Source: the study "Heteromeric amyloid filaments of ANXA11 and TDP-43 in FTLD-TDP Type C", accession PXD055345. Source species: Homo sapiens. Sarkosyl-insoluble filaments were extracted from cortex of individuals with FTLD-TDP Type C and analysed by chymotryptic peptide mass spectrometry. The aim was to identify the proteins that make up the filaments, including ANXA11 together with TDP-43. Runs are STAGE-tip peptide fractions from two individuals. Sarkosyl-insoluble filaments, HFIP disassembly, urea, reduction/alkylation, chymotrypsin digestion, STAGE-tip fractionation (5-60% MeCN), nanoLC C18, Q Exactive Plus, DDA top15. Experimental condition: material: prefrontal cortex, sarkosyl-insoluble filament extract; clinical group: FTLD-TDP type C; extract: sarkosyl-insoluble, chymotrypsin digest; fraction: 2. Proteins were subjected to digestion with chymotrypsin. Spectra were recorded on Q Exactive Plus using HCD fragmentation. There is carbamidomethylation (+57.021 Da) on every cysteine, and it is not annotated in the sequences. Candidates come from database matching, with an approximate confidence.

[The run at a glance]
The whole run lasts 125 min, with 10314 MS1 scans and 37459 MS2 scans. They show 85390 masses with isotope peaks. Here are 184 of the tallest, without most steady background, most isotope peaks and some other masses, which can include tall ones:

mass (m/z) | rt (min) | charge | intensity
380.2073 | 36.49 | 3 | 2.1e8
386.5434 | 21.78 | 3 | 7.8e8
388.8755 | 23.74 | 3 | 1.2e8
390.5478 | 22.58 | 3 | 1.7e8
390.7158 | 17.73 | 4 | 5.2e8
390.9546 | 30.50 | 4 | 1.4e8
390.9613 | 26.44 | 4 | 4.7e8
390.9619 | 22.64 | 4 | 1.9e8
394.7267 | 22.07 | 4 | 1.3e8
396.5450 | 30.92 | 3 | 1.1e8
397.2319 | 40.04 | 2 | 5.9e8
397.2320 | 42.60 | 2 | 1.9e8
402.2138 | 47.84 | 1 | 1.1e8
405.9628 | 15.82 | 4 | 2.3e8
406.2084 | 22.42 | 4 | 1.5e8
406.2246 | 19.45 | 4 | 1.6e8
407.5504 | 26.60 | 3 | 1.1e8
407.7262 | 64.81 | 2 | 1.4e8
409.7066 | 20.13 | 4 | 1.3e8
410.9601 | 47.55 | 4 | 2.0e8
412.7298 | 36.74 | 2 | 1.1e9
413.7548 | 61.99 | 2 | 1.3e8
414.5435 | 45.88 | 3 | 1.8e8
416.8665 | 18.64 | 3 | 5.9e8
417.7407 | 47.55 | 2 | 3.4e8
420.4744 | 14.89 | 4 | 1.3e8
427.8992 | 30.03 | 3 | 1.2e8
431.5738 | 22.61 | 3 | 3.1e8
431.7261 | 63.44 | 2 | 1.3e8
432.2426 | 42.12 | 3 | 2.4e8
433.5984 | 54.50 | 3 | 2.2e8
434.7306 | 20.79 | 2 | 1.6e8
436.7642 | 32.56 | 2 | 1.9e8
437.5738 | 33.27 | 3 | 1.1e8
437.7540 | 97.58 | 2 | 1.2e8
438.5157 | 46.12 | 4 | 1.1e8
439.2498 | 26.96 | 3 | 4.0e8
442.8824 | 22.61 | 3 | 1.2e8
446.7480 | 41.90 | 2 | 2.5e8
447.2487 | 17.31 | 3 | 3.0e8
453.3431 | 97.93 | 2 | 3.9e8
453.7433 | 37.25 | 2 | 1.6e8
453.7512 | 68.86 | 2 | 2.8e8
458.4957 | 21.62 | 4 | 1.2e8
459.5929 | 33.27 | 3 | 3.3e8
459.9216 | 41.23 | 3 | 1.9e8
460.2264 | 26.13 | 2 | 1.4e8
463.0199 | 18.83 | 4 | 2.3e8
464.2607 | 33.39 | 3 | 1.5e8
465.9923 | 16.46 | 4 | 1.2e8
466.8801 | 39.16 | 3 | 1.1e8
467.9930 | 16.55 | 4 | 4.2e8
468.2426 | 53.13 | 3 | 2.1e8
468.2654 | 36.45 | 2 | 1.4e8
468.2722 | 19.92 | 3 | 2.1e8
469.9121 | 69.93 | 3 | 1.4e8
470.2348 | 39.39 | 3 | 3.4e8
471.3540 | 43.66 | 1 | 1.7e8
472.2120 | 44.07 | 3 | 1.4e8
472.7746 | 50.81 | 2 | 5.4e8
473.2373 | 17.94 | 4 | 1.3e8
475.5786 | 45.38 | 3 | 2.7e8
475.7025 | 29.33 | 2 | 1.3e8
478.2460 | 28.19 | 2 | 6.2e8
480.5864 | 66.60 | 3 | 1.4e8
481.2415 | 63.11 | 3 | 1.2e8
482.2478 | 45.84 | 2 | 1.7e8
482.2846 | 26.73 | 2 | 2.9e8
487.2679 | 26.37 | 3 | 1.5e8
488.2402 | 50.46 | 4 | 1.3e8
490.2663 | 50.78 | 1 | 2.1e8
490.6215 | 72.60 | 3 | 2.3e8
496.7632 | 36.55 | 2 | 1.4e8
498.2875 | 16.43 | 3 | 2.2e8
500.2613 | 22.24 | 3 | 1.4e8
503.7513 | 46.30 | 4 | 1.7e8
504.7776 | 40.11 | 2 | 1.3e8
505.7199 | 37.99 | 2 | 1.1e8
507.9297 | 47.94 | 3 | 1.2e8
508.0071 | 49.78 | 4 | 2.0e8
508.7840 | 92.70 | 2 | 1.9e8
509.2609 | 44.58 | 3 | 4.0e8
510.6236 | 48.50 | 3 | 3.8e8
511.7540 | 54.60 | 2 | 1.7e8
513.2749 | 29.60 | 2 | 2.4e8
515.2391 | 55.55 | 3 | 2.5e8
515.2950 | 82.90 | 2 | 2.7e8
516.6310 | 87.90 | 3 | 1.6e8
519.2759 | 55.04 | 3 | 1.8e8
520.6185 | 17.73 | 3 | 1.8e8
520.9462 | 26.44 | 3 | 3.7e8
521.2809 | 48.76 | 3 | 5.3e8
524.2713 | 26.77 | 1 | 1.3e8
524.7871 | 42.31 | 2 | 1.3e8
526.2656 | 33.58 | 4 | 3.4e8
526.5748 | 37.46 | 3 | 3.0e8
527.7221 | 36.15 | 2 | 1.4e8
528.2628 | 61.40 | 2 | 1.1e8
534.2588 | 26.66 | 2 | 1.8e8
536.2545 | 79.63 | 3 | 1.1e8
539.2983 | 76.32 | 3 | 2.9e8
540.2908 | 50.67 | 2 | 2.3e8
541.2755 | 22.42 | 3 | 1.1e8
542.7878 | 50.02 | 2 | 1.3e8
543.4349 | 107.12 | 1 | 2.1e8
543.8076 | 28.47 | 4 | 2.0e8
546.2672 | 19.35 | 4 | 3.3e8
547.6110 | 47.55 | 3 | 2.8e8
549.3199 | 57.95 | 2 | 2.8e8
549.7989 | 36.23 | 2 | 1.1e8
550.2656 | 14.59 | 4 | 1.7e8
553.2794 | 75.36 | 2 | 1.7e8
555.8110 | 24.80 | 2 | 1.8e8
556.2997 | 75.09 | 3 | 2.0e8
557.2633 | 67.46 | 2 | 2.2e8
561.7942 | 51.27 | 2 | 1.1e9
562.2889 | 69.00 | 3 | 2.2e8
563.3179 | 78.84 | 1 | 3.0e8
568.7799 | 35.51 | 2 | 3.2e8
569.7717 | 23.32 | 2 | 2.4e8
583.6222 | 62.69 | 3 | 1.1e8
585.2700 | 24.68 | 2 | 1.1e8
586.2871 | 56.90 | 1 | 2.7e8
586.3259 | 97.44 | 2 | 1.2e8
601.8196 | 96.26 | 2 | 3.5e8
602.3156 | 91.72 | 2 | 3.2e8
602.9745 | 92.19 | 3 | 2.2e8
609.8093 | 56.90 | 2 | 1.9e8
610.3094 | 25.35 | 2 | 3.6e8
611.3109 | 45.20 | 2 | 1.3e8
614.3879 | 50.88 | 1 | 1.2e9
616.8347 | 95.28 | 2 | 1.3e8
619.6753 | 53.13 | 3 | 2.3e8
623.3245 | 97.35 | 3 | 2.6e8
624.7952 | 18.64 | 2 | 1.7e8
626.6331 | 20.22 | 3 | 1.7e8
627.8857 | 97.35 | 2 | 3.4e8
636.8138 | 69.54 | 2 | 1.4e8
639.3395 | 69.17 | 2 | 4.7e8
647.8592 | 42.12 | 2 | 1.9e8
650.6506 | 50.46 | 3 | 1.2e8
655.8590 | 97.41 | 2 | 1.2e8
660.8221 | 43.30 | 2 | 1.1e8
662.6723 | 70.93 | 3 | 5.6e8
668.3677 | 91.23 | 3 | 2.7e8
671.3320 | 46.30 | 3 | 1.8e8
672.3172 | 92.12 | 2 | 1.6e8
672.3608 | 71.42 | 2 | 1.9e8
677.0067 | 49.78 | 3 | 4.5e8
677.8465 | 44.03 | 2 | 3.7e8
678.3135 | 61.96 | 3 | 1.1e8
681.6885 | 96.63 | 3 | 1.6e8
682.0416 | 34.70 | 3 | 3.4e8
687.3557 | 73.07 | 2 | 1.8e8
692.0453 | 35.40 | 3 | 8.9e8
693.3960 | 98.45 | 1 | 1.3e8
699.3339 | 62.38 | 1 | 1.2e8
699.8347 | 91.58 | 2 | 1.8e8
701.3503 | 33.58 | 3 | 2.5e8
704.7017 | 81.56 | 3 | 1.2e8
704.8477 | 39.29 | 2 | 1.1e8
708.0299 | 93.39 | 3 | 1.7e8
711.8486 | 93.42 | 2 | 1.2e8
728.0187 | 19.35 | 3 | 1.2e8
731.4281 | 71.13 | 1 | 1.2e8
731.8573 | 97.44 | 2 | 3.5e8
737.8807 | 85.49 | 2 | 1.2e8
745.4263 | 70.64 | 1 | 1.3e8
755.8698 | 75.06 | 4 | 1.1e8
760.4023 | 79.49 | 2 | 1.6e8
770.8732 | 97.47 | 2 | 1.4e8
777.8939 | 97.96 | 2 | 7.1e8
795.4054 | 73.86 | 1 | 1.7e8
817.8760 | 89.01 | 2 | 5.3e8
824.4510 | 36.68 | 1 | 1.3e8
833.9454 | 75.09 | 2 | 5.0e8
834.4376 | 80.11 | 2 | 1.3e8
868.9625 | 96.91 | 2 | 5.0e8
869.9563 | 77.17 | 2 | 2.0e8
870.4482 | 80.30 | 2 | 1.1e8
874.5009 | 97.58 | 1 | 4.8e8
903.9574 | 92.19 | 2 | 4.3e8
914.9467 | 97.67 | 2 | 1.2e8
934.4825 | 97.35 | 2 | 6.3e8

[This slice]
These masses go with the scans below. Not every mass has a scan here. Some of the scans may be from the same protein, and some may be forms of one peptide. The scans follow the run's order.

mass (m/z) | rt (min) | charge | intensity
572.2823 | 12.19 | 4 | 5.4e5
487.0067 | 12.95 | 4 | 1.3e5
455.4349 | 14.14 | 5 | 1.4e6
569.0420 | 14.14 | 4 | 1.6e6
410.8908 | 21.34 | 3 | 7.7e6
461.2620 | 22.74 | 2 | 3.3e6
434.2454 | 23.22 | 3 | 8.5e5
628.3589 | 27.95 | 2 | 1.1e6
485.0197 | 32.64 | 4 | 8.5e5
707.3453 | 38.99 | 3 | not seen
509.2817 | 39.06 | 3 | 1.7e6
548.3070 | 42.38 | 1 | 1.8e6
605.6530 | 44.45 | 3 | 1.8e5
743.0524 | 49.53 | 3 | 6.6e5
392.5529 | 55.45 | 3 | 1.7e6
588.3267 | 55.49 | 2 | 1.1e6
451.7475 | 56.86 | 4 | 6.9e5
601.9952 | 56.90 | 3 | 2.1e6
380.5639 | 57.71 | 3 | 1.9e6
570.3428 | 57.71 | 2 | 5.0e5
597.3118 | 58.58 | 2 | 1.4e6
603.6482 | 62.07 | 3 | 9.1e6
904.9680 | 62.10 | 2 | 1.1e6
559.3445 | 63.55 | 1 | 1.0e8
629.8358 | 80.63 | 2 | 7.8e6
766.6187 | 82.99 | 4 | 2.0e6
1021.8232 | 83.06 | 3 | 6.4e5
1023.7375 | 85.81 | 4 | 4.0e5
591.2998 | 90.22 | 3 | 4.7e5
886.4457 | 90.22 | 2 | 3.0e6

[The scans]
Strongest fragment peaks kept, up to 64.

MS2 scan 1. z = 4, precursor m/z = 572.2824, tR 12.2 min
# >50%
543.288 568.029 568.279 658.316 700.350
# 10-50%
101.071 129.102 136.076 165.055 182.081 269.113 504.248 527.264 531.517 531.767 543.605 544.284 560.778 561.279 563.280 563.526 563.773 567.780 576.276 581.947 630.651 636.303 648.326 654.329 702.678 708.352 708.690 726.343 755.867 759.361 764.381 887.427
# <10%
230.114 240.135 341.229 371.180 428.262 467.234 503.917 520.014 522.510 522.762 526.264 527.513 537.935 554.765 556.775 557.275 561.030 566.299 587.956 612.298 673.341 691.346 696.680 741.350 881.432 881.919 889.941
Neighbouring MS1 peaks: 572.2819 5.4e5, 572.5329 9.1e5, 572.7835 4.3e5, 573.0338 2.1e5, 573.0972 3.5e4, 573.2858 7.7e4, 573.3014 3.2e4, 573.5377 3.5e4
Marked peaks: 182.081 -> y1 +Y, 269.113 -> y2 +S, 612.298 -> y6, 726.343 -> y7 +N, 636.303 -> y12^2, 700.350 -> y13^2 +K, 467.234 -> y13^3, 764.381 -> y14^2 +Q, 543.605 -> y15^3 +T, 581.947 -> y16^3 +D, 341.229 -> b3 +RLA, 428.262 -> b4 +S, 543.288 -> b5 +D, 658.316 -> b6 +D, 759.361 -> b7 +T, 887.427 -> b8 +Q, 673.341 -> b12^2, 881.432 -> b16^2, 587.956 -> b16^3, 630.651 -> b17^3 +K, 654.329 -> b18^3 +A, 691.346 -> y13-18^2, 755.867 -> y14-17^2, 526.264 -> b5-17, 741.350 -> b7-18, 371.180 -> b7-18^2, 708.352 -> b13-17^2, 567.780 -> p-18^4, 568.029 -> p-17^4, 230.114 -> internal TQ, 101.071 -> imm. Q, 136.076 -> imm. Y, 568.279 -> p-17^4 isotope
Best hit: RLASDDTQKSRSSQNSKAGSY (0.99)
Source protein: Cingulin-like protein 1 (CGNL1, Q0VF96)

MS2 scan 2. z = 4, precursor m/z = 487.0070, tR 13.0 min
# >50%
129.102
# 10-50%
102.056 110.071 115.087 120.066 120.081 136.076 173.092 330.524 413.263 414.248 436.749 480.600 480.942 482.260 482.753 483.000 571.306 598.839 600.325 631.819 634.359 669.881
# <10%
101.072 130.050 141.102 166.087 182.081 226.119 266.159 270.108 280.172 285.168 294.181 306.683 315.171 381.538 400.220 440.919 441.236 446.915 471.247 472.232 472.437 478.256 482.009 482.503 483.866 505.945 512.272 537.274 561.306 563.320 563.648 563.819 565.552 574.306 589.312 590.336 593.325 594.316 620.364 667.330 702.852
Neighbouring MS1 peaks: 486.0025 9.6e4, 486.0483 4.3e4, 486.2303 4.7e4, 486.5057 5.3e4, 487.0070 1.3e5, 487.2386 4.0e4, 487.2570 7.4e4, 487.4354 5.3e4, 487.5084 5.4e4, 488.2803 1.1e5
Marked peaks: 166.087 -> y1 +F, 294.181 -> y2 +K, 280.172 -> y4^2 +HK, 574.306 -> y9^2, 631.819 -> y10^2 +D, 667.330 -> y11^2 +A, 702.852 -> y12^2 +A, 285.168 -> b2 +RQ, 413.263 -> b3 +K, 306.683 -> b5^2 +QA, 482.503 -> p-18^4, 482.753 -> p-17^4, 101.072 -> imm. Q, 102.056 -> imm. E, 110.071 -> imm. H, 120.081 -> imm. F, 483.000 -> p-17^4 isotope
Best hit: RQKQAADAEMEKHKKF (0.99)
Source protein: Plectin (PLEC, Q15149)

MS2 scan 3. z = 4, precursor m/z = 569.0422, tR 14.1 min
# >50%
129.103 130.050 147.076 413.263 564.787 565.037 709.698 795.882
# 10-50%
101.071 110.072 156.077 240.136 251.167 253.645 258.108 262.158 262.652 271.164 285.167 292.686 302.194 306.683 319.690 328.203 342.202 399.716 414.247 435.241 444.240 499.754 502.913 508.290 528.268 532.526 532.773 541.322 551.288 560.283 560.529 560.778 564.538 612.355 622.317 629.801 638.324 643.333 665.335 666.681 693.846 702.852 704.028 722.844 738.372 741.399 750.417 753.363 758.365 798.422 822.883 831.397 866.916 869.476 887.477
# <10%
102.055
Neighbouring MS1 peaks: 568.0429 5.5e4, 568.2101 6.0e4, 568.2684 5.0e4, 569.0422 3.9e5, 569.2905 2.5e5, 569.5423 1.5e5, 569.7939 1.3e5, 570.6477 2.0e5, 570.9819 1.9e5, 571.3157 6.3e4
Against scan 2, this peptide measures about 328.14 Da heavier. Shared peaks include that scan's b2, b3 and b5^2. Shifted by that mass, divided by the ion's charge: that scan's y2 to 622.317 (y5 here), y4^2 to 444.240 (y7^2 here), y9^2 to 738.372 (y12^2 here), y10^2 to 795.882 (y13^2 here), y11^2 to 831.397 (y14^2 here).
Marked peaks: 147.076 -> y1 +Q, 622.317 -> y5, 750.417 -> y6 +K, 887.477 -> y7 +H, 444.240 -> y7^2, 508.290 -> y8^2 +K, 638.324 -> y10^2 +ME, 702.852 -> y11^2 +E, 738.372 -> y12^2 +A, 795.882 -> y13^2 +D, 831.397 -> y14^2 +A, 866.916 -> y15^2 +A, 285.167 -> b2 +RQ, 413.263 -> b3 +K, 541.322 -> b4 +Q, 271.164 -> b4^2, 612.355 -> b5 +A, 306.683 -> b5^2, 342.202 -> b6^2 +A, 798.422 -> b7 +D, 399.716 -> b7^2, 869.476 -> b8 +A, 435.241 -> b8^2, 499.754 -> b9^2 +E, 629.801 -> b11^2 +ME, 693.846 -> b12^2 +K, 551.288 -> b14^3 +HK, 666.681 -> b17^3 +KFA, 709.698 -> b18^3 +E, 130.050 -> y1-17, 258.108 -> y2-18, 822.883 -> y14-17^2, 262.158 -> b4-18^2, 262.652 -> b4-17^2, 753.363 -> b13-18^2, 564.538 -> p-18^4, 564.787 -> p-17^4, 101.071 -> imm. Q, 102.055 -> imm. E, 110.072 -> imm. H, 565.037 -> p-17^4 isotope
Best hit: RQKQAADAEMEKHKKFAEQ (0.99)
Source protein: Plectin (PLEC, Q15149)

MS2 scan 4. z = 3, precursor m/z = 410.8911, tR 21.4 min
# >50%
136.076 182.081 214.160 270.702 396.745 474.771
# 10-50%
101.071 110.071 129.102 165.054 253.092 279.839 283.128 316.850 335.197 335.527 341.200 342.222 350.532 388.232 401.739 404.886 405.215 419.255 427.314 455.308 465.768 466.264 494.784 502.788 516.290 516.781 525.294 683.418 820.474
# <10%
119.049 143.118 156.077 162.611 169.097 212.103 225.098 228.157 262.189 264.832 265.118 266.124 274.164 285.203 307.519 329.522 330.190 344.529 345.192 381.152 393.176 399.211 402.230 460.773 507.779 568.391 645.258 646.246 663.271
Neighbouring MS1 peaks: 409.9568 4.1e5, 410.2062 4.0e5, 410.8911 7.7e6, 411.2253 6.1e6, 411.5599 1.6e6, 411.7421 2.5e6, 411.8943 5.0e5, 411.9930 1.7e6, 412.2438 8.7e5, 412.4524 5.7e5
Marked peaks: 182.081 -> y1 +Y, 283.128 -> y2 +T, 663.271 -> y5 +DHQ, 285.203 -> b2 +RK, 342.222 -> b3 +G, 455.308 -> b4 +L, 228.157 -> b4^2, 568.391 -> b5 +I, 683.418 -> b6 +D, 820.474 -> b7 +H, 474.771 -> b8^2 +Q, 525.294 -> b9^2 +T, 265.118 -> y2-18, 393.176 -> y3-18, 645.258 -> y5-18, 646.246 -> y5-17, 162.611 -> b3-18^2, 401.739 -> b7-18^2, 402.230 -> b7-17^2, 465.768 -> b8-18^2, 516.290 -> b9-18^2, 516.781 -> b9-17^2, 427.314 -> a4, 404.886 -> p-18^3, 405.215 -> p-17^3, 225.098 -> internal DH-28, 253.092 -> internal DH, 266.124 -> internal HQ, 381.152 -> internal DHQ, 101.071 -> imm. Q, 110.071 -> imm. H, 136.076 -> imm. Y
Best hit: RKGLIDHQTY (0.99)
Source protein: Plectin (PLEC, Q15149)

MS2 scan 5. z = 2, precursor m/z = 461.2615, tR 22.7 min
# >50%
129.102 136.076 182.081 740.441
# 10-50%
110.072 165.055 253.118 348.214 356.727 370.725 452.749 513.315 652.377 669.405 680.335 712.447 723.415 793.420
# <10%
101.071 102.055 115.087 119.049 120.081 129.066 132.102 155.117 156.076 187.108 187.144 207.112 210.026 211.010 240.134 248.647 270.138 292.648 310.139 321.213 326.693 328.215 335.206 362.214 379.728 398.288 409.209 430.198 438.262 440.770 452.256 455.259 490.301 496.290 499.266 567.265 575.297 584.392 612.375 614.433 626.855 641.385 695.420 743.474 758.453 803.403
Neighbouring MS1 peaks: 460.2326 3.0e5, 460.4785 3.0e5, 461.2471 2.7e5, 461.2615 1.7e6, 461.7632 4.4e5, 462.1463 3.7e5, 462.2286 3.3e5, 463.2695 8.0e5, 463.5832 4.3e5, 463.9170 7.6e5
Marked peaks: 182.081 -> y1 +Y, 253.118 -> y2 +A, 310.139 -> y3 +G, 409.209 -> y4 +V, 680.335 -> y6 +RD, 793.420 -> y7 +L, 398.288 -> b3 +KLR, 513.315 -> b4 +D, 669.405 -> b6 +VG, 335.206 -> b6^2, 740.441 -> b7 +A, 370.725 -> b7^2, 496.290 -> b4-17, 248.647 -> b4-17^2, 652.377 -> b6-17, 326.693 -> b6-17^2, 723.415 -> b7-17, 362.214 -> b7-17^2, 712.447 -> a7, 452.256 -> p-18^2, 452.749 -> p-17^2, 101.071 -> internal GA-28, 129.066 -> internal GA, 136.076 -> imm. Y
Best hit: KLRDVGAY (0.99)
Source protein: Plectin (PLEC, Q15149)

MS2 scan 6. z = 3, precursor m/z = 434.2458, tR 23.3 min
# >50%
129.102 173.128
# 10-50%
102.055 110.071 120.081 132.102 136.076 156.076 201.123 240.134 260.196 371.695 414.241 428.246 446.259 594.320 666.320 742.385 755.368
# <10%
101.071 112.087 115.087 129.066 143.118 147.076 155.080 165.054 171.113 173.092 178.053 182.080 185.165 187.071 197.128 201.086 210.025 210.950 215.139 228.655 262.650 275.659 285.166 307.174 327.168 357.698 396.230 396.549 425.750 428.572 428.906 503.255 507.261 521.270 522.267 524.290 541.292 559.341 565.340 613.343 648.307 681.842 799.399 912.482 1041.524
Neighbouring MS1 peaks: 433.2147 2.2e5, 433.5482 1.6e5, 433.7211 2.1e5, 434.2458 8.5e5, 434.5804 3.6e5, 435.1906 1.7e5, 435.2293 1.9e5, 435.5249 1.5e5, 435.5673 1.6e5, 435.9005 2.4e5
Marked peaks: 132.102 -> y1 +L, 260.196 -> y2 +K, 446.259 -> y4 +GE, 559.341 -> y5 +I, 613.343 -> b5, 307.174 -> b5^2, 742.385 -> b6 +E, 371.695 -> b6^2, 912.482 -> b8 +IG, 1041.524 -> b9 +E, 521.270 -> b9^2, 396.230 -> b3-17, 428.246 -> p-18^3, 428.572 -> p-17^3, 101.071 -> imm. Q, 102.055 -> imm. E, 112.087 -> imm. R-17, 428.906 -> p-17^3 isotope
Best hit: RKQAEEIGEKL (0.98)
Source protein: Plectin (PLEC, Q15149)

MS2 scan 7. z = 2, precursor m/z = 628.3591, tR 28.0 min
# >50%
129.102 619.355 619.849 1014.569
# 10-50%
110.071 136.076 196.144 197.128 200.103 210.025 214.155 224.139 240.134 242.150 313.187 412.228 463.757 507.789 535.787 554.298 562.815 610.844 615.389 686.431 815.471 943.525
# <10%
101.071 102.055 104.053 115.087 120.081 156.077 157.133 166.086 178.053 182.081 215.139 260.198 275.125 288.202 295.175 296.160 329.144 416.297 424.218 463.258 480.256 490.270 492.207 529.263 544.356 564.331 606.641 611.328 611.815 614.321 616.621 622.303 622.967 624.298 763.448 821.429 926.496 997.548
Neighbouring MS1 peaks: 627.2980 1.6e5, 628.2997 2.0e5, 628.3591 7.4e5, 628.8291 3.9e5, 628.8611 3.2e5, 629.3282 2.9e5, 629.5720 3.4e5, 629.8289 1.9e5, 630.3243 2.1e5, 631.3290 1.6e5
Marked peaks: 288.202 -> y2 +RL, 416.297 -> y3 +K, 544.356 -> y4 +Q, 615.389 -> y5 +A, 686.431 -> y6 +A, 815.471 -> y7 +E, 943.525 -> y8 +Q, 1014.569 -> y9 +A, 507.789 -> y9^2, 564.331 -> y10^2 +L, 242.150 -> b2 +QL, 313.187 -> b3 +A, 562.815 -> b10^2, 463.757 -> y8-17^2, 997.548 -> y9-17, 224.139 -> b2-18, 295.175 -> b3-18, 296.160 -> b3-17, 424.218 -> b4-17, 624.298 -> b6-17, 554.298 -> b10-17^2, 101.071 -> a1, 214.155 -> a2, 619.355 -> p-18^2, 619.849 -> p-17^2, 200.103 -> internal AQ, 329.144 -> internal AQE, 102.055 -> imm. E
Best hit: QLAQEAAQKRL (0.99)
Source protein: Plectin (PLEC, Q15149)

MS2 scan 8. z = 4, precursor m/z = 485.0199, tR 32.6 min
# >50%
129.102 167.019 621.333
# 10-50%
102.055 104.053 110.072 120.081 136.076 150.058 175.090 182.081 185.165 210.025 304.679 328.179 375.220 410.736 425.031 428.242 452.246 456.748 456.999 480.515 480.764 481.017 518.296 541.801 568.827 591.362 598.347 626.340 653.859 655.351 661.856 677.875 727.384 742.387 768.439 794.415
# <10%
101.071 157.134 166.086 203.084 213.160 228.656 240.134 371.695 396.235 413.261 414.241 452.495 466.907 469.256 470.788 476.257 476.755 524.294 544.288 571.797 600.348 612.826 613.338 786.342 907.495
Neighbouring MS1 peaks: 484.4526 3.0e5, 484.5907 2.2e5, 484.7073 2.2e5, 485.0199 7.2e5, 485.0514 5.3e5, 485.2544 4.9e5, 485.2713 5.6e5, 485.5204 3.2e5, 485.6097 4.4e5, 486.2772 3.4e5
Against scan 6, this peptide measures about 636.33 Da heavier. Shared peaks include scan 6's b5, b6 and b6^2. Shifted by that mass: scan 6's y1 to 768.439 (y6 here).
Marked peaks: 518.296 -> y4, 655.351 -> y5 +H, 328.179 -> y5^2, 768.439 -> y6 +L, 541.801 -> y9^2 +GEK, 598.347 -> y10^2 +I, 727.384 -> y12^2 +EE, 413.261 -> b3 +RKQ, 613.338 -> b5 +AE, 742.387 -> b6 +E, 371.695 -> b6^2, 428.242 -> b7^2 +I, 456.748 -> b8^2 +G, 653.859 -> y11-18^2, 396.235 -> b3-17, 480.515 -> p-18^4, 480.764 -> p-17^4, 101.071 -> imm. Q, 102.055 -> imm. E, 110.072 -> imm. H, 481.017 -> p-17^4 isotope
Best hit: RKQAEEIGEKLHRTEL (0.99)
Source protein: Plectin (PLEC, Q15149)

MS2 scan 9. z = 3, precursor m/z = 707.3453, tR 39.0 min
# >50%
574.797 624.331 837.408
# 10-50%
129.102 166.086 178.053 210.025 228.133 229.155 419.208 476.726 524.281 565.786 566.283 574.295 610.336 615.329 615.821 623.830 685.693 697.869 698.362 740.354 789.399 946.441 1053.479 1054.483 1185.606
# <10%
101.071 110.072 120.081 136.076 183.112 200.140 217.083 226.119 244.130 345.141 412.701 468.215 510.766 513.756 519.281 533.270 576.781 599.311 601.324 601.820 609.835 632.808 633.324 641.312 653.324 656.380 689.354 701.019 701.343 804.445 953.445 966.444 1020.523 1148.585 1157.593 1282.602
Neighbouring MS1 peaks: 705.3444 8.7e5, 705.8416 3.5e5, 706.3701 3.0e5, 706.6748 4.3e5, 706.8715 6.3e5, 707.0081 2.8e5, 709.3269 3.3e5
Marked peaks: 524.281 -> y4, 653.324 -> y5 +E, 740.354 -> y6 +S, 837.408 -> y7 +P, 419.208 -> y7^2, 966.444 -> y8 +E, 1053.479 -> y9 +S, 228.133 -> b2 +LN, 412.701 -> b7^2, 476.726 -> b8^2 +Q, 533.270 -> b9^2 +L, 576.781 -> b10^2 +S, 641.312 -> b11^2 +E, 468.215 -> b8-17^2, 200.140 -> a2, 101.071 -> imm. Q, 110.072 -> imm. H, 136.076 -> imm. Y, 1054.483 -> y9 isotope
Best hit: LNKDTHDQLSEPSEVRSY isolated at M+2 (0.99)
Source protein: Plectin (PLEC, Q15149)

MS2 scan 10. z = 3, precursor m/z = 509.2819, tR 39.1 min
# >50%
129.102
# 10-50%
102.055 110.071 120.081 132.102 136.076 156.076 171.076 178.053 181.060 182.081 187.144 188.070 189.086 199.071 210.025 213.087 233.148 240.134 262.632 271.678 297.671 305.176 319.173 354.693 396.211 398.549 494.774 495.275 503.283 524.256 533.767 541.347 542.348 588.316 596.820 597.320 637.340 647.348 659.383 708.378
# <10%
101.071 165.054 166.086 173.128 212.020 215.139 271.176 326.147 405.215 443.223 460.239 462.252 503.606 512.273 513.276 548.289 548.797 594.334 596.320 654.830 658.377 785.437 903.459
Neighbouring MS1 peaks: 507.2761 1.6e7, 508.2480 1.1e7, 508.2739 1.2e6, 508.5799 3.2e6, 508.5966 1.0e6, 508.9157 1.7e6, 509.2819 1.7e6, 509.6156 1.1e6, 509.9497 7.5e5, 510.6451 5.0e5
Marked peaks: 132.102 -> y1 +L, 233.148 -> y2 +T, 524.256 -> b4, 262.632 -> b4^2, 637.340 -> b5 +L, 319.173 -> b5^2, 708.378 -> b6 +A, 354.693 -> b6^2, 405.215 -> b7^2 +T, 533.767 -> b9^2 +QE, 647.348 -> b11^2 +KV, 215.139 -> y2-18, 396.211 -> b7-18^2, 460.239 -> b8-18^2, 503.283 -> p-18^3, 503.606 -> p-17^3, 101.071 -> imm. Q, 102.055 -> imm. E, 110.071 -> imm. H
Best hit: HRTELATQEKVTL (0.99)
Source protein: Plectin (PLEC, Q15149)

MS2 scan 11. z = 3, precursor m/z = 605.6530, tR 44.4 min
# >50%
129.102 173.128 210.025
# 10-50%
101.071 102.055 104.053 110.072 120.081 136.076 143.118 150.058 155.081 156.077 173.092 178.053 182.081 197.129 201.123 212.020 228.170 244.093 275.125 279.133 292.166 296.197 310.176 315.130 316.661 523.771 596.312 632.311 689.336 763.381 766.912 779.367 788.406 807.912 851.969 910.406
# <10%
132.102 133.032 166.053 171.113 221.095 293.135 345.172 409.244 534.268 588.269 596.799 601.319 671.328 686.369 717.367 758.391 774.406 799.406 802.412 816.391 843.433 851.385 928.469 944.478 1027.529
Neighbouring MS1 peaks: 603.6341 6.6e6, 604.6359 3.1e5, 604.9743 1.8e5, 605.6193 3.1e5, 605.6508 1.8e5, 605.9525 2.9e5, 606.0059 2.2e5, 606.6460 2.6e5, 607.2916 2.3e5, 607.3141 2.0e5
Marked peaks: 156.077 -> y1 +H, 293.135 -> y2 +H, 632.311 -> y5 +PEL, 316.661 -> y5^2, 689.336 -> y6 +G, 345.172 -> y6^2, 788.406 -> y7 +V, 944.478 -> y9 +GV, 601.319 -> y11^2 +KE, 686.369 -> y13^2 +AV, 807.912 -> y15^2 +NE, 201.123 -> b2 +TV, 928.469 -> b9, 1027.529 -> b10 +V, 275.125 -> y2-18, 671.328 -> y6-18, 799.406 -> y15-17^2, 596.312 -> b6-18, 173.128 -> a2, 315.130 -> internal NEA, 102.055 -> imm. E, 110.072 -> imm. H
Best hit: TVNEAVKEGVVGPELHH (0.99)
Source protein: Plectin (PLEC, Q15149)

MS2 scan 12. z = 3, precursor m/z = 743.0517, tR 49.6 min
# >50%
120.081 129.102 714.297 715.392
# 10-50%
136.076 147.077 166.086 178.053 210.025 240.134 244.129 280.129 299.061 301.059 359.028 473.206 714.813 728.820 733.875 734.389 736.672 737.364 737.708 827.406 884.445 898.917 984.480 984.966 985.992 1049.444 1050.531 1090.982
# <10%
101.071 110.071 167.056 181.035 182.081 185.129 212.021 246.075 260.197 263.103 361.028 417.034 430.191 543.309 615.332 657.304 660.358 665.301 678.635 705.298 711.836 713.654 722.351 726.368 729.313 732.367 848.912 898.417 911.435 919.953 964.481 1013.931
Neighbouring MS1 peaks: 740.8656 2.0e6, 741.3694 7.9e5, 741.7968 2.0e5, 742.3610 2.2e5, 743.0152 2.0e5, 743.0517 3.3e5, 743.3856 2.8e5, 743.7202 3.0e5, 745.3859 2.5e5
Marked peaks: 260.197 -> y2 +KL, 985.992 -> y19^2, 848.912 -> b16^2, 884.445 -> b17^2 +A, 919.953 -> b18^2 +A, 984.480 -> b19^2 +E, 240.134 -> b2-17, 120.081 -> b2-18^2, 911.435 -> b18-17^2, 737.364 -> p-17^3, 101.071 -> imm. Q
Best hit: KQSAEEQAQARAQAQAAAEKL (0.90)
Source protein: Plectin (PLEC, Q15149)

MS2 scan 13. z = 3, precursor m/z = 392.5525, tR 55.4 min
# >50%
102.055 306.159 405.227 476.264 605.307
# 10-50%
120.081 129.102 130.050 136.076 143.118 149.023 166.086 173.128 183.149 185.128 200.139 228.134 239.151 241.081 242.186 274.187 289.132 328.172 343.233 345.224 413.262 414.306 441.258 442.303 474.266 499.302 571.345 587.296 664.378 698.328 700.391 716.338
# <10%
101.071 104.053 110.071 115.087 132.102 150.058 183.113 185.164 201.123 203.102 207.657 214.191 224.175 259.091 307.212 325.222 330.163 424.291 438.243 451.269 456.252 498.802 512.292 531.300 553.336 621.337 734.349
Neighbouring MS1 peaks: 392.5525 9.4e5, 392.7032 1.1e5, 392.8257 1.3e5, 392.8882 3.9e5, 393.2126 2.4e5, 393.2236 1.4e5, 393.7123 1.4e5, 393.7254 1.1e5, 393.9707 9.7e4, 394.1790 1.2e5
Marked peaks: 150.058 -> y1 +M, 306.159 -> y2 +R, 405.227 -> y3 +V, 476.264 -> y4 +A, 605.307 -> y5 +E, 734.349 -> y6 +E, 242.186 -> b2 +KL, 343.233 -> b3 +T, 442.303 -> b4 +V, 571.345 -> b5 +E, 700.391 -> b6 +E, 289.132 -> y2-17, 587.296 -> y5-18, 716.338 -> y6-18, 224.175 -> b2-18, 325.222 -> b3-18, 424.291 -> b4-18, 553.336 -> b5-18, 214.191 -> a2, 414.306 -> a4, 173.128 -> internal TV-28, 183.113 -> internal TV-18, 201.123 -> internal TV, 241.081 -> internal EE-18, 259.091 -> internal EE, 330.163 -> internal TVE, 456.252 -> internal EAVR, 102.055 -> imm. E, 104.053 -> imm. M
Best hit: KLTVEEAVRM (0.99)
Source protein: Plectin (PLEC, Q15149)

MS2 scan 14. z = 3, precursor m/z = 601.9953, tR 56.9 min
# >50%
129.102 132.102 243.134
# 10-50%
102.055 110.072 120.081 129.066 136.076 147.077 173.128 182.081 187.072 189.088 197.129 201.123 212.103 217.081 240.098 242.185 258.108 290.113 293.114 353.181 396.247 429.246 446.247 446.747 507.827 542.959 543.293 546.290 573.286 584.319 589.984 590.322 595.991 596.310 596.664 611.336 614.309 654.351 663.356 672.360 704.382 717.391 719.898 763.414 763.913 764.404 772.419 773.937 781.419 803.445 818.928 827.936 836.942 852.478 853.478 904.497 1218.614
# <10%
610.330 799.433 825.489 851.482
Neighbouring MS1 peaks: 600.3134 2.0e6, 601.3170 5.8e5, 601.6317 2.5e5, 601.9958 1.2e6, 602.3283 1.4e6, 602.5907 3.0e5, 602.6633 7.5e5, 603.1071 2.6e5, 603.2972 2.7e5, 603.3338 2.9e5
Marked peaks: 132.102 -> y1 +L, 704.382 -> y6, 803.445 -> y7 +V, 904.497 -> y8 +T, 717.391 -> y13^2, 773.937 -> y14^2 +L, 258.108 -> b2 +EQ, 614.309 -> b5 +LKD, 799.433 -> b7 +GK, 672.360 -> b12^2, 772.419 -> b14^2 +LS, 836.942 -> b15^2 +E, 243.134 -> y2-18, 240.098 -> b2-18, 353.181 -> b3-18, 781.419 -> b7-18, 663.356 -> b12-18^2, 719.898 -> b13-18^2, 763.414 -> b14-18^2, 763.913 -> b14-17^2, 827.936 -> b15-18^2, 102.055 -> a1, 595.991 -> p-18^3, 173.128 -> internal TV-28, 189.088 -> internal SE-28, 201.123 -> internal TV, 217.081 -> internal SE, 242.185 -> internal LK, 429.246 -> internal KDGK
Best hit: EQLKDGKTTVKDLSEL (0.99)
Source protein: Plectin (PLEC, Q15149)

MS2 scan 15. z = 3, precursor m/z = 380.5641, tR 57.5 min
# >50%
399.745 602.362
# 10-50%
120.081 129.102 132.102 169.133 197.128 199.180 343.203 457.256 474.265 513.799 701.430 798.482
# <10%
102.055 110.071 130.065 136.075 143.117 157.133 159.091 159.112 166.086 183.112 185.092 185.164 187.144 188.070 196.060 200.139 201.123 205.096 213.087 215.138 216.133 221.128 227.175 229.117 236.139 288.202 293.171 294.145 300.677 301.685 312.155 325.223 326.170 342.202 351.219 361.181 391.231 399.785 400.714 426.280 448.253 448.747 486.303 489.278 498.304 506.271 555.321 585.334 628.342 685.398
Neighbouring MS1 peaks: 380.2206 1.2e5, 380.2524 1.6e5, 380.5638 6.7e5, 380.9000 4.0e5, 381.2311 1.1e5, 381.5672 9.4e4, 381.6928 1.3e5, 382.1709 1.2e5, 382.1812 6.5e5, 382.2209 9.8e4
Marked peaks: 132.102 -> y1 +L, 288.202 -> y2 +R, 474.265 -> y4 +GE, 602.362 -> y5 +K, 301.685 -> y5^2, 701.430 -> y6 +V, 351.219 -> y6^2, 798.482 -> y7 +P, 399.745 -> y7^2, 457.256 -> y8^2 +D, 513.799 -> y9^2 +L, 227.175 -> b2 +LL, 342.202 -> b3 +D, 585.334 -> y5-17, 293.171 -> y5-17^2, 391.231 -> y7-17^2, 448.253 -> y8-18^2, 448.747 -> y8-17^2, 199.180 -> a2, 169.133 -> internal PV-28, 185.092 -> internal DP-28, 197.128 -> internal PV, 201.123 -> internal LD-28, 213.087 -> internal DP, 229.117 -> internal LD, 312.155 -> internal DPV, 325.223 -> internal PVK, 326.170 -> internal LDP, 102.055 -> imm. E
Best hit: LLDPVKGERL (0.99)
Source protein: Plectin (PLEC, Q15149)

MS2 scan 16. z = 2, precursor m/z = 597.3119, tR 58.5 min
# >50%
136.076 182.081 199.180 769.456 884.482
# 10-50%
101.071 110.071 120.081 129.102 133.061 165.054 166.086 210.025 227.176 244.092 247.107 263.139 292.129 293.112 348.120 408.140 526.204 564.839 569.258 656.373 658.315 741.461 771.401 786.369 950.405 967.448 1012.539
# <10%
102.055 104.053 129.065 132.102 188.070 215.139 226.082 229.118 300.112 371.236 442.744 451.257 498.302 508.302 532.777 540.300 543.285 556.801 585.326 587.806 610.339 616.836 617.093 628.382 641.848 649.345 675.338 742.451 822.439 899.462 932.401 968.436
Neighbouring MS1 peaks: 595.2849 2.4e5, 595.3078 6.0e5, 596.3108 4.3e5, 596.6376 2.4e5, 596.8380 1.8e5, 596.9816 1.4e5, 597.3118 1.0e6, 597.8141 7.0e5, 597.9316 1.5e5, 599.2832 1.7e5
Marked peaks: 182.081 -> y1 +Y, 967.448 -> y8, 227.176 -> b2 +LI, 498.302 -> b4 +DR, 656.373 -> b6 +SA, 769.456 -> b7 +L, 884.482 -> b8 +D, 442.744 -> b8^2, 1012.539 -> b9 +Q, 292.129 -> y2-18, 293.112 -> y2-17, 408.140 -> y3-17, 199.180 -> a2, 741.461 -> a7, 229.118 -> internal ID, 244.092 -> internal DQ, 101.071 -> imm. Q, 136.076 -> imm. Y
Best hit: LIDRSALDQY (0.99)
Source protein: Plectin (PLEC, Q15149)

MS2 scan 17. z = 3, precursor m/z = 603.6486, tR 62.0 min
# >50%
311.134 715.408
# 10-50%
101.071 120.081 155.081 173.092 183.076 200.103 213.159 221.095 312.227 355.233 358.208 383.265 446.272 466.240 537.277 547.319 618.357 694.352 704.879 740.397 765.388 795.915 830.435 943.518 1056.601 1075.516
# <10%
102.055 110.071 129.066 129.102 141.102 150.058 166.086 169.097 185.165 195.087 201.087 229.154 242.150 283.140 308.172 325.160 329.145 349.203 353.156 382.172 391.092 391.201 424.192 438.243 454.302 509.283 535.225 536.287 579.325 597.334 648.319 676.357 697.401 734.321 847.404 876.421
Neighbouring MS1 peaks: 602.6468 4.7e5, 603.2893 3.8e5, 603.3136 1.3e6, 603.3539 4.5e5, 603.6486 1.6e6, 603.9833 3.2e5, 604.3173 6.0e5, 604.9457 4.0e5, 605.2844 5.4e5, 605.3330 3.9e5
Marked peaks: 446.272 -> y4, 547.319 -> y5 +T, 618.357 -> y6 +A, 715.408 -> y7 +P, 358.208 -> y7^2, 830.435 -> y8 +D, 943.518 -> y9 +I, 1056.601 -> y10 +I, 597.334 -> y11^2 +H, 704.879 -> y14^2 +GTG, 740.397 -> y15^2 +A, 201.087 -> b2 +EA, 329.145 -> b3 +Q, 697.401 -> y7-18, 349.203 -> y7-18^2, 795.915 -> y16-17^2, 183.076 -> b2-18, 311.134 -> b3-18, 382.172 -> b4-18, 734.321 -> b8-18, 847.404 -> b9-18, 1075.516 -> b11-18, 102.055 -> a1, 173.092 -> a2, 129.066 -> internal AG, 141.102 -> internal PA-28, 169.097 -> internal PA, 195.087 -> internal GH, 200.103 -> internal AQ, 308.172 -> internal GHI, 353.156 -> internal GTGH, 101.071 -> imm. Q, 110.071 -> imm. H
Best hit: EAQAGTGHIIDPATSARL isolated at M+1 (0.99)
Source protein: Plectin (PLEC, Q15149)

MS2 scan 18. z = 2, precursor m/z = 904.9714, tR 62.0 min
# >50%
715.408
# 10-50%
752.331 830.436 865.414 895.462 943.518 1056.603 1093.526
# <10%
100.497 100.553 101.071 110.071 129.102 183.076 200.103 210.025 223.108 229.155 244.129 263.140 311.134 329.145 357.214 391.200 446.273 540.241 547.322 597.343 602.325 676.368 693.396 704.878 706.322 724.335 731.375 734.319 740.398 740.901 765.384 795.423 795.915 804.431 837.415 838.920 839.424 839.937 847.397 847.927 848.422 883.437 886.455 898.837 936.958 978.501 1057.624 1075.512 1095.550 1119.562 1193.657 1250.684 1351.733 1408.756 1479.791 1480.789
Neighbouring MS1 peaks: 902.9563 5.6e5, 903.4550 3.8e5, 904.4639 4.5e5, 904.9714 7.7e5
Marked peaks: 446.273 -> y4, 547.322 -> y5 +T, 715.408 -> y7 +PA, 830.436 -> y8 +D, 943.518 -> y9 +I, 1056.603 -> y10 +I, 1193.657 -> y11 +H, 1250.684 -> y12 +G, 1351.733 -> y13 +T, 676.368 -> y13^2, 1408.756 -> y14 +G, 704.878 -> y14^2, 1479.791 -> y15 +A, 740.398 -> y15^2, 804.431 -> y16^2 +Q, 839.937 -> y17^2 +A, 329.145 -> b3 +EAQ, 752.331 -> b8, 865.414 -> b9 +I, 978.501 -> b10 +I, 1093.526 -> b11 +D, 838.920 -> b17^2, 795.423 -> y16-18^2, 795.915 -> y16-17^2, 183.076 -> b2-18, 311.134 -> b3-18, 540.241 -> b6-18, 734.319 -> b8-18, 847.397 -> b9-18, 1075.512 -> b11-18, 724.335 -> a8, 837.415 -> a9, 895.462 -> p-18^2, 200.103 -> internal AQ, 101.071 -> imm. Q, 110.071 -> imm. H, 740.901 -> y15^2 isotope, 839.424 -> b17^2 isotope, 1480.789 -> y15 isotope
Best hit: EAQAGTGHIIDPATSARL isolated at M+1 (0.99)
Source protein: Plectin (PLEC, Q15149)

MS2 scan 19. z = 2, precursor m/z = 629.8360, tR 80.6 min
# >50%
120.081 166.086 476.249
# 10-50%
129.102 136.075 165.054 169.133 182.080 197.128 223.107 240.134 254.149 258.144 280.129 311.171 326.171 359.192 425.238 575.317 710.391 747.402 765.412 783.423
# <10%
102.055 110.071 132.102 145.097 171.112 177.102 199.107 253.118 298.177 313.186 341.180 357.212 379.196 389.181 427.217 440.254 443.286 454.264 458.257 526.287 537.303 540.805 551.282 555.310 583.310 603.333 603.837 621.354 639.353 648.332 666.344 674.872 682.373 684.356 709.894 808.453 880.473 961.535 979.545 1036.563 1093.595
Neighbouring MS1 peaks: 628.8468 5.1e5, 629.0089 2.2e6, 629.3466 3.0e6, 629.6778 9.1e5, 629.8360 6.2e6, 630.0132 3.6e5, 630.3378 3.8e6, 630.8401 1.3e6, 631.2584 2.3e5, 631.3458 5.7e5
Marked peaks: 166.086 -> y1 +F, 223.107 -> y2 +G, 280.129 -> y3 +G, 379.196 -> y4 +V, 476.249 -> y5 +P, 575.317 -> y6 +V, 258.144 -> b2 +EK, 359.192 -> b3 +T, 555.310 -> b5 +PV, 684.356 -> b6 +E, 783.423 -> b7 +V, 880.473 -> b8 +P, 979.545 -> b9 +V, 1036.563 -> b10 +G, 1093.595 -> b11 +G, 240.134 -> b2-18, 341.180 -> b3-18, 537.303 -> b5-18, 666.344 -> b6-18, 765.412 -> b7-18, 961.535 -> b9-18, 102.055 -> a1, 169.133 -> internal PV-28, 171.112 -> internal TP-28, 197.128 -> internal PV, 199.107 -> internal TP, 254.149 -> internal PVG, 298.177 -> internal TPV, 311.171 -> internal PVGG, 326.171 -> internal PVE, 425.238 -> internal PVEV, 427.217 -> internal TPVE, 120.081 -> imm. F
Best hit: EKTPVEVPVGGF (0.99)
Source protein: Plectin (PLEC, Q15149)

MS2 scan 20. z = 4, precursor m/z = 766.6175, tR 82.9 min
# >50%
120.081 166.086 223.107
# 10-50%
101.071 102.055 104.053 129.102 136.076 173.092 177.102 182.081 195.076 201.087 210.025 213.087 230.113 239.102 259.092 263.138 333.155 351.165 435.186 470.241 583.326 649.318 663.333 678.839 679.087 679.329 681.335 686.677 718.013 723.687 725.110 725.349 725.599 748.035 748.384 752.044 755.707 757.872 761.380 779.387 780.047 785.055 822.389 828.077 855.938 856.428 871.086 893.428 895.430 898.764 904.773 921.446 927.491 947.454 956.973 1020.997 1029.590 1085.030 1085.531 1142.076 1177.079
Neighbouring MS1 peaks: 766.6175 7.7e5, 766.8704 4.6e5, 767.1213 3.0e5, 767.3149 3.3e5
Marked peaks: 166.086 -> y1 +F, 223.107 -> y2 +G, 351.165 -> y3 +Q, 663.333 -> b11^2, 855.938 -> b14^2 +KEQ, 921.446 -> b15^2 +M, 956.973 -> b16^2 +A, 1020.997 -> b17^2 +Q, 1085.030 -> b18^2 +Q, 723.687 -> b18^3, 761.380 -> b19^3 +L, 1177.079 -> b20^2 +A, 785.055 -> b20^3, 828.077 -> b21^3 +E, 871.086 -> b22^3 +E, 904.773 -> b23^3 +T, 947.454 -> b24^3 +Q, 333.155 -> y3-18, 435.186 -> y4-17, 173.092 -> internal AE-28, 201.087 -> internal AE, 230.113 -> internal TQ, 259.092 -> internal EE, 101.071 -> imm. Q, 102.055 -> imm. E, 104.053 -> imm. M, 120.081 -> imm. F, 1085.531 -> b18^2 isotope
Best hit: AQEQARRLQEDKEQMAQQLAEETQGF isolated at M+1 (0.80) or AQEQARRLQEDKEQMAQQLAEETQ[Deamidated]GF (0.10) or AQEQARRLQEDKEQMAQQ[Deamidated]LAEETQGF (0.05)
A deamidated peptide is hard to tell from a heavier isotope of the unmodified one.
Source protein: Plectin (PLEC, Q15149)

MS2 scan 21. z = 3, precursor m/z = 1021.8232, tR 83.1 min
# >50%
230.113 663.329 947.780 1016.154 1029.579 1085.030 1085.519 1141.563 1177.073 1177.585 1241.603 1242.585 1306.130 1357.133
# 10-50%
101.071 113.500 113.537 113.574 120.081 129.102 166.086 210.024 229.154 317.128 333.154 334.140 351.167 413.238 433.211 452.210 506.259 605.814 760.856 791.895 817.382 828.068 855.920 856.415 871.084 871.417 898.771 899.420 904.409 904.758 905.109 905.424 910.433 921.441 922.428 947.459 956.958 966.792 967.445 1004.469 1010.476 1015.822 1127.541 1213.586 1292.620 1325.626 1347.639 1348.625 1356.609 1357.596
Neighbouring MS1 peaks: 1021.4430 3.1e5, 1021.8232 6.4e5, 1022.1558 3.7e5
Marked peaks: 166.086 -> y1 +F, 351.167 -> y3 +QG, 452.210 -> y4 +T, 605.814 -> b10^2, 1325.626 -> b11 +D, 663.329 -> b11^2, 791.895 -> b13^2 +KE, 855.920 -> b14^2 +Q, 921.441 -> b15^2 +M, 956.958 -> b16^2 +A, 1085.030 -> b18^2 +QQ, 1141.563 -> b19^2 +L, 1177.073 -> b20^2 +A, 1241.603 -> b21^2 +E, 1306.130 -> b22^2 +E, 333.154 -> y3-18, 334.140 -> y3-17, 1004.469 -> y9-18, 1347.639 -> b23-18^2, 1015.822 -> p-17^3, 101.071 -> imm. Q, 120.081 -> imm. F, 856.415 -> b14^2 isotope, 1016.154 -> p-17^3 isotope, 1177.585 -> b20^2 isotope
Best hit: AQEQARRLQEDKEQMAQQLAEETQGF isolated at M+1 (0.99)
Source protein: Plectin (PLEC, Q15149)

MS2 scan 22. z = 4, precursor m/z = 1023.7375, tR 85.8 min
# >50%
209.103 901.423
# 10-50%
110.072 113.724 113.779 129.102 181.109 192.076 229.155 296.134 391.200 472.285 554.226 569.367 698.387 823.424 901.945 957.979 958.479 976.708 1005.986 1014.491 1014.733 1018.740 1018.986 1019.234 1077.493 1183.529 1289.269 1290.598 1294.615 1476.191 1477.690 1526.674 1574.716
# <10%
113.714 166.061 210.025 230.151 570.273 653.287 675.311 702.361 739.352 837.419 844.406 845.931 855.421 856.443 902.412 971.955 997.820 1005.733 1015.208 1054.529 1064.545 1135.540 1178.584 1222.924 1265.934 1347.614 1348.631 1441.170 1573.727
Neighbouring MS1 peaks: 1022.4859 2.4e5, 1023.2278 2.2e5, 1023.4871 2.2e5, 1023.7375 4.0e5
Marked peaks: 675.311 -> y6, 1526.674 -> y15, 1077.493 -> y21^2, 1183.529 -> y23^2 +PN[Deamidated], 1290.598 -> y25^2 +TL, 1476.191 -> y29^2, 1294.615 -> y38^3, 209.103 -> b2 +AH, 296.134 -> b3 +S, 554.226 -> b5 +EE, 653.287 -> b6 +V, 570.273 -> b11^2, 855.421 -> b25^3, 181.109 -> a2, 1018.740 -> p-18^4, 1018.986 -> p-17^4, 110.072 -> imm. H, 1019.234 -> p-17^4 isotope
Best hit: AHSEEVTASQVAATKTLPN[Deamidated]GRDALDGPAAEAEPEHSFDGL isolated at M+2 (0.90)
Source protein: Plectin (PLEC, Q15149)

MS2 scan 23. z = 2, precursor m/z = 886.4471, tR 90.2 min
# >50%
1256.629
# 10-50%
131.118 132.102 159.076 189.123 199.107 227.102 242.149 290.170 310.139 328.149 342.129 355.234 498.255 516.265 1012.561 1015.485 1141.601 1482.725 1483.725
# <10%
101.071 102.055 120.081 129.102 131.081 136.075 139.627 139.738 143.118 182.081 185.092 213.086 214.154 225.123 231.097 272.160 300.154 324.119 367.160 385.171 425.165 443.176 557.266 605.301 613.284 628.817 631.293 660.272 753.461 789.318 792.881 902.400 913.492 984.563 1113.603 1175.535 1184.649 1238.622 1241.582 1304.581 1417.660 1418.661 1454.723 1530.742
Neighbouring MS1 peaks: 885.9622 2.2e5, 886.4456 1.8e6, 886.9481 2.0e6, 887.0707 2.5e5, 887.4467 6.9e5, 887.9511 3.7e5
Marked peaks: 132.102 -> y1 +L, 189.123 -> y2 +G, 290.170 -> y3 +T, 516.265 -> y5 +PE, 631.293 -> y6 +D, 1175.535 -> y10, 1304.581 -> y11 +E, 1417.660 -> y12 +L, 1530.742 -> y13 +L, 242.149 -> b2 +LQ, 355.234 -> b3 +L, 753.461 -> b6 +LER, 913.492 -> b7 +C, 1012.561 -> b8 +V, 1141.601 -> b9 +E, 1256.629 -> b10 +D, 628.817 -> b10^2, 1482.725 -> b12 +PE, 272.160 -> y3-18, 498.255 -> y5-18, 613.284 -> y6-18, 225.123 -> b2-17, 1238.622 -> b10-18, 214.154 -> a2, 984.563 -> a8, 1113.603 -> a9, 1454.723 -> a12, 131.081 -> internal TG-28, 159.076 -> internal TG, 185.092 -> internal DP-28, 199.107 -> internal PE-28, 213.086 -> internal DP, 227.102 -> internal PE, 231.097 -> internal ET, 310.139 -> internal PET-18, 324.119 -> internal EDP-18, 328.149 -> internal PET, 342.129 -> internal EDP, 385.171 -> internal PETG, 443.176 -> internal DPET, 101.071 -> imm. Q, 102.055 -> imm. E, 1418.661 -> y12 isotope, 1483.725 -> b12 isotope
Best hit: LQLLERCVEDPETGL (0.99)
Source protein: Plectin (PLEC, Q15149) (or a close relative)

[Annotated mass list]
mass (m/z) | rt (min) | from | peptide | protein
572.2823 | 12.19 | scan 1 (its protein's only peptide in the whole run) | RLASDDTQKSRSSQNSKAGSY | CGNL1 (rests on one peptide)
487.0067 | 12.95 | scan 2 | RQKQAADAEMEKHKKF | PLEC
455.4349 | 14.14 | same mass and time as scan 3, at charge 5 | RQKQAADAEMEKHKKFAEQ | PLEC
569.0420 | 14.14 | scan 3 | RQKQAADAEMEKHKKFAEQ | PLEC
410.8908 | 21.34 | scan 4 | RKGLIDHQTY | PLEC
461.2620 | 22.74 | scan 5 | KLRDVGAY | PLEC
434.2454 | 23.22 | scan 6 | RKQAEEIGEKL | PLEC
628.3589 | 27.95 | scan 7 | QLAQEAAQKRL | PLEC
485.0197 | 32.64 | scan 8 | RKQAEEIGEKLHRTEL | PLEC
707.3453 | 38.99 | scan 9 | LNKDTHDQLSEPSEVRSY isolated at M+2 | PLEC
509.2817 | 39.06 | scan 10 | HRTELATQEKVTL | PLEC
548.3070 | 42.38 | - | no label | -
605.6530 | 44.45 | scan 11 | TVNEAVKEGVVGPELHH | PLEC
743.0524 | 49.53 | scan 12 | KQSAEEQAQARAQAQAAAEKL | PLEC
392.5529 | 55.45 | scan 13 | KLTVEEAVRM | PLEC
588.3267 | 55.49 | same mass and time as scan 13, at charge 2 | KLTVEEAVRM | PLEC
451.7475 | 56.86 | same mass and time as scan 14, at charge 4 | EQLKDGKTTVKDLSEL | PLEC
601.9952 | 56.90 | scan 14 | EQLKDGKTTVKDLSEL | PLEC
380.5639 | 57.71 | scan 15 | LLDPVKGERL | PLEC
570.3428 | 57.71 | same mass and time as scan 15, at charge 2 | LLDPVKGERL | PLEC
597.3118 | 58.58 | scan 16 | LIDRSALDQY | PLEC
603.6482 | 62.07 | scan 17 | EAQAGTGHIIDPATSARL isolated at M+1 | PLEC
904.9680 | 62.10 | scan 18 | EAQAGTGHIIDPATSARL isolated at M+1 | PLEC
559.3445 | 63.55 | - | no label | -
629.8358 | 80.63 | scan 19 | EKTPVEVPVGGF | PLEC
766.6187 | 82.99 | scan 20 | AQEQARRLQEDKEQMAQQLAEETQGF isolated at M+1 (uncertain) | PLEC
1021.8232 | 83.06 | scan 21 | AQEQARRLQEDKEQMAQQLAEETQGF isolated at M+1 | PLEC
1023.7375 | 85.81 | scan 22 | AHSEEVTASQVAATKTLPN[Deamidated]GRDALDGPAAEAEPEHSFDGL isolated at M+2 | PLEC
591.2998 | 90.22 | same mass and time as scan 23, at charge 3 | LQLLERCVEDPETGL | PLEC (or a close relative)
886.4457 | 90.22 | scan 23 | LQLLERCVEDPETGL | PLEC (or a close relative)

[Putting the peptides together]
- Scans 2, 3, 4, 5, 6, 7, 8, 9, 10, 11, 12, 13, 14, 15, 16, 17, 18, 19, 20, 21, 22 and 23: 20 peptides of Plectin (PLEC, Q15149). These scans cover residues 2174-2184, 2255-2275, 2295-2313, 2476-2501, 2544-2567, 2747-2786, 2886-2902, 3002-3016, 3196-3213, 3372-3383, 3466-3481, 3870-3879, 3966-3983, 4121-4130, 4296-4305, 4350-4359 and 4561-4568 of its 4684 residues. 1 of the peptides could also come from a close relative.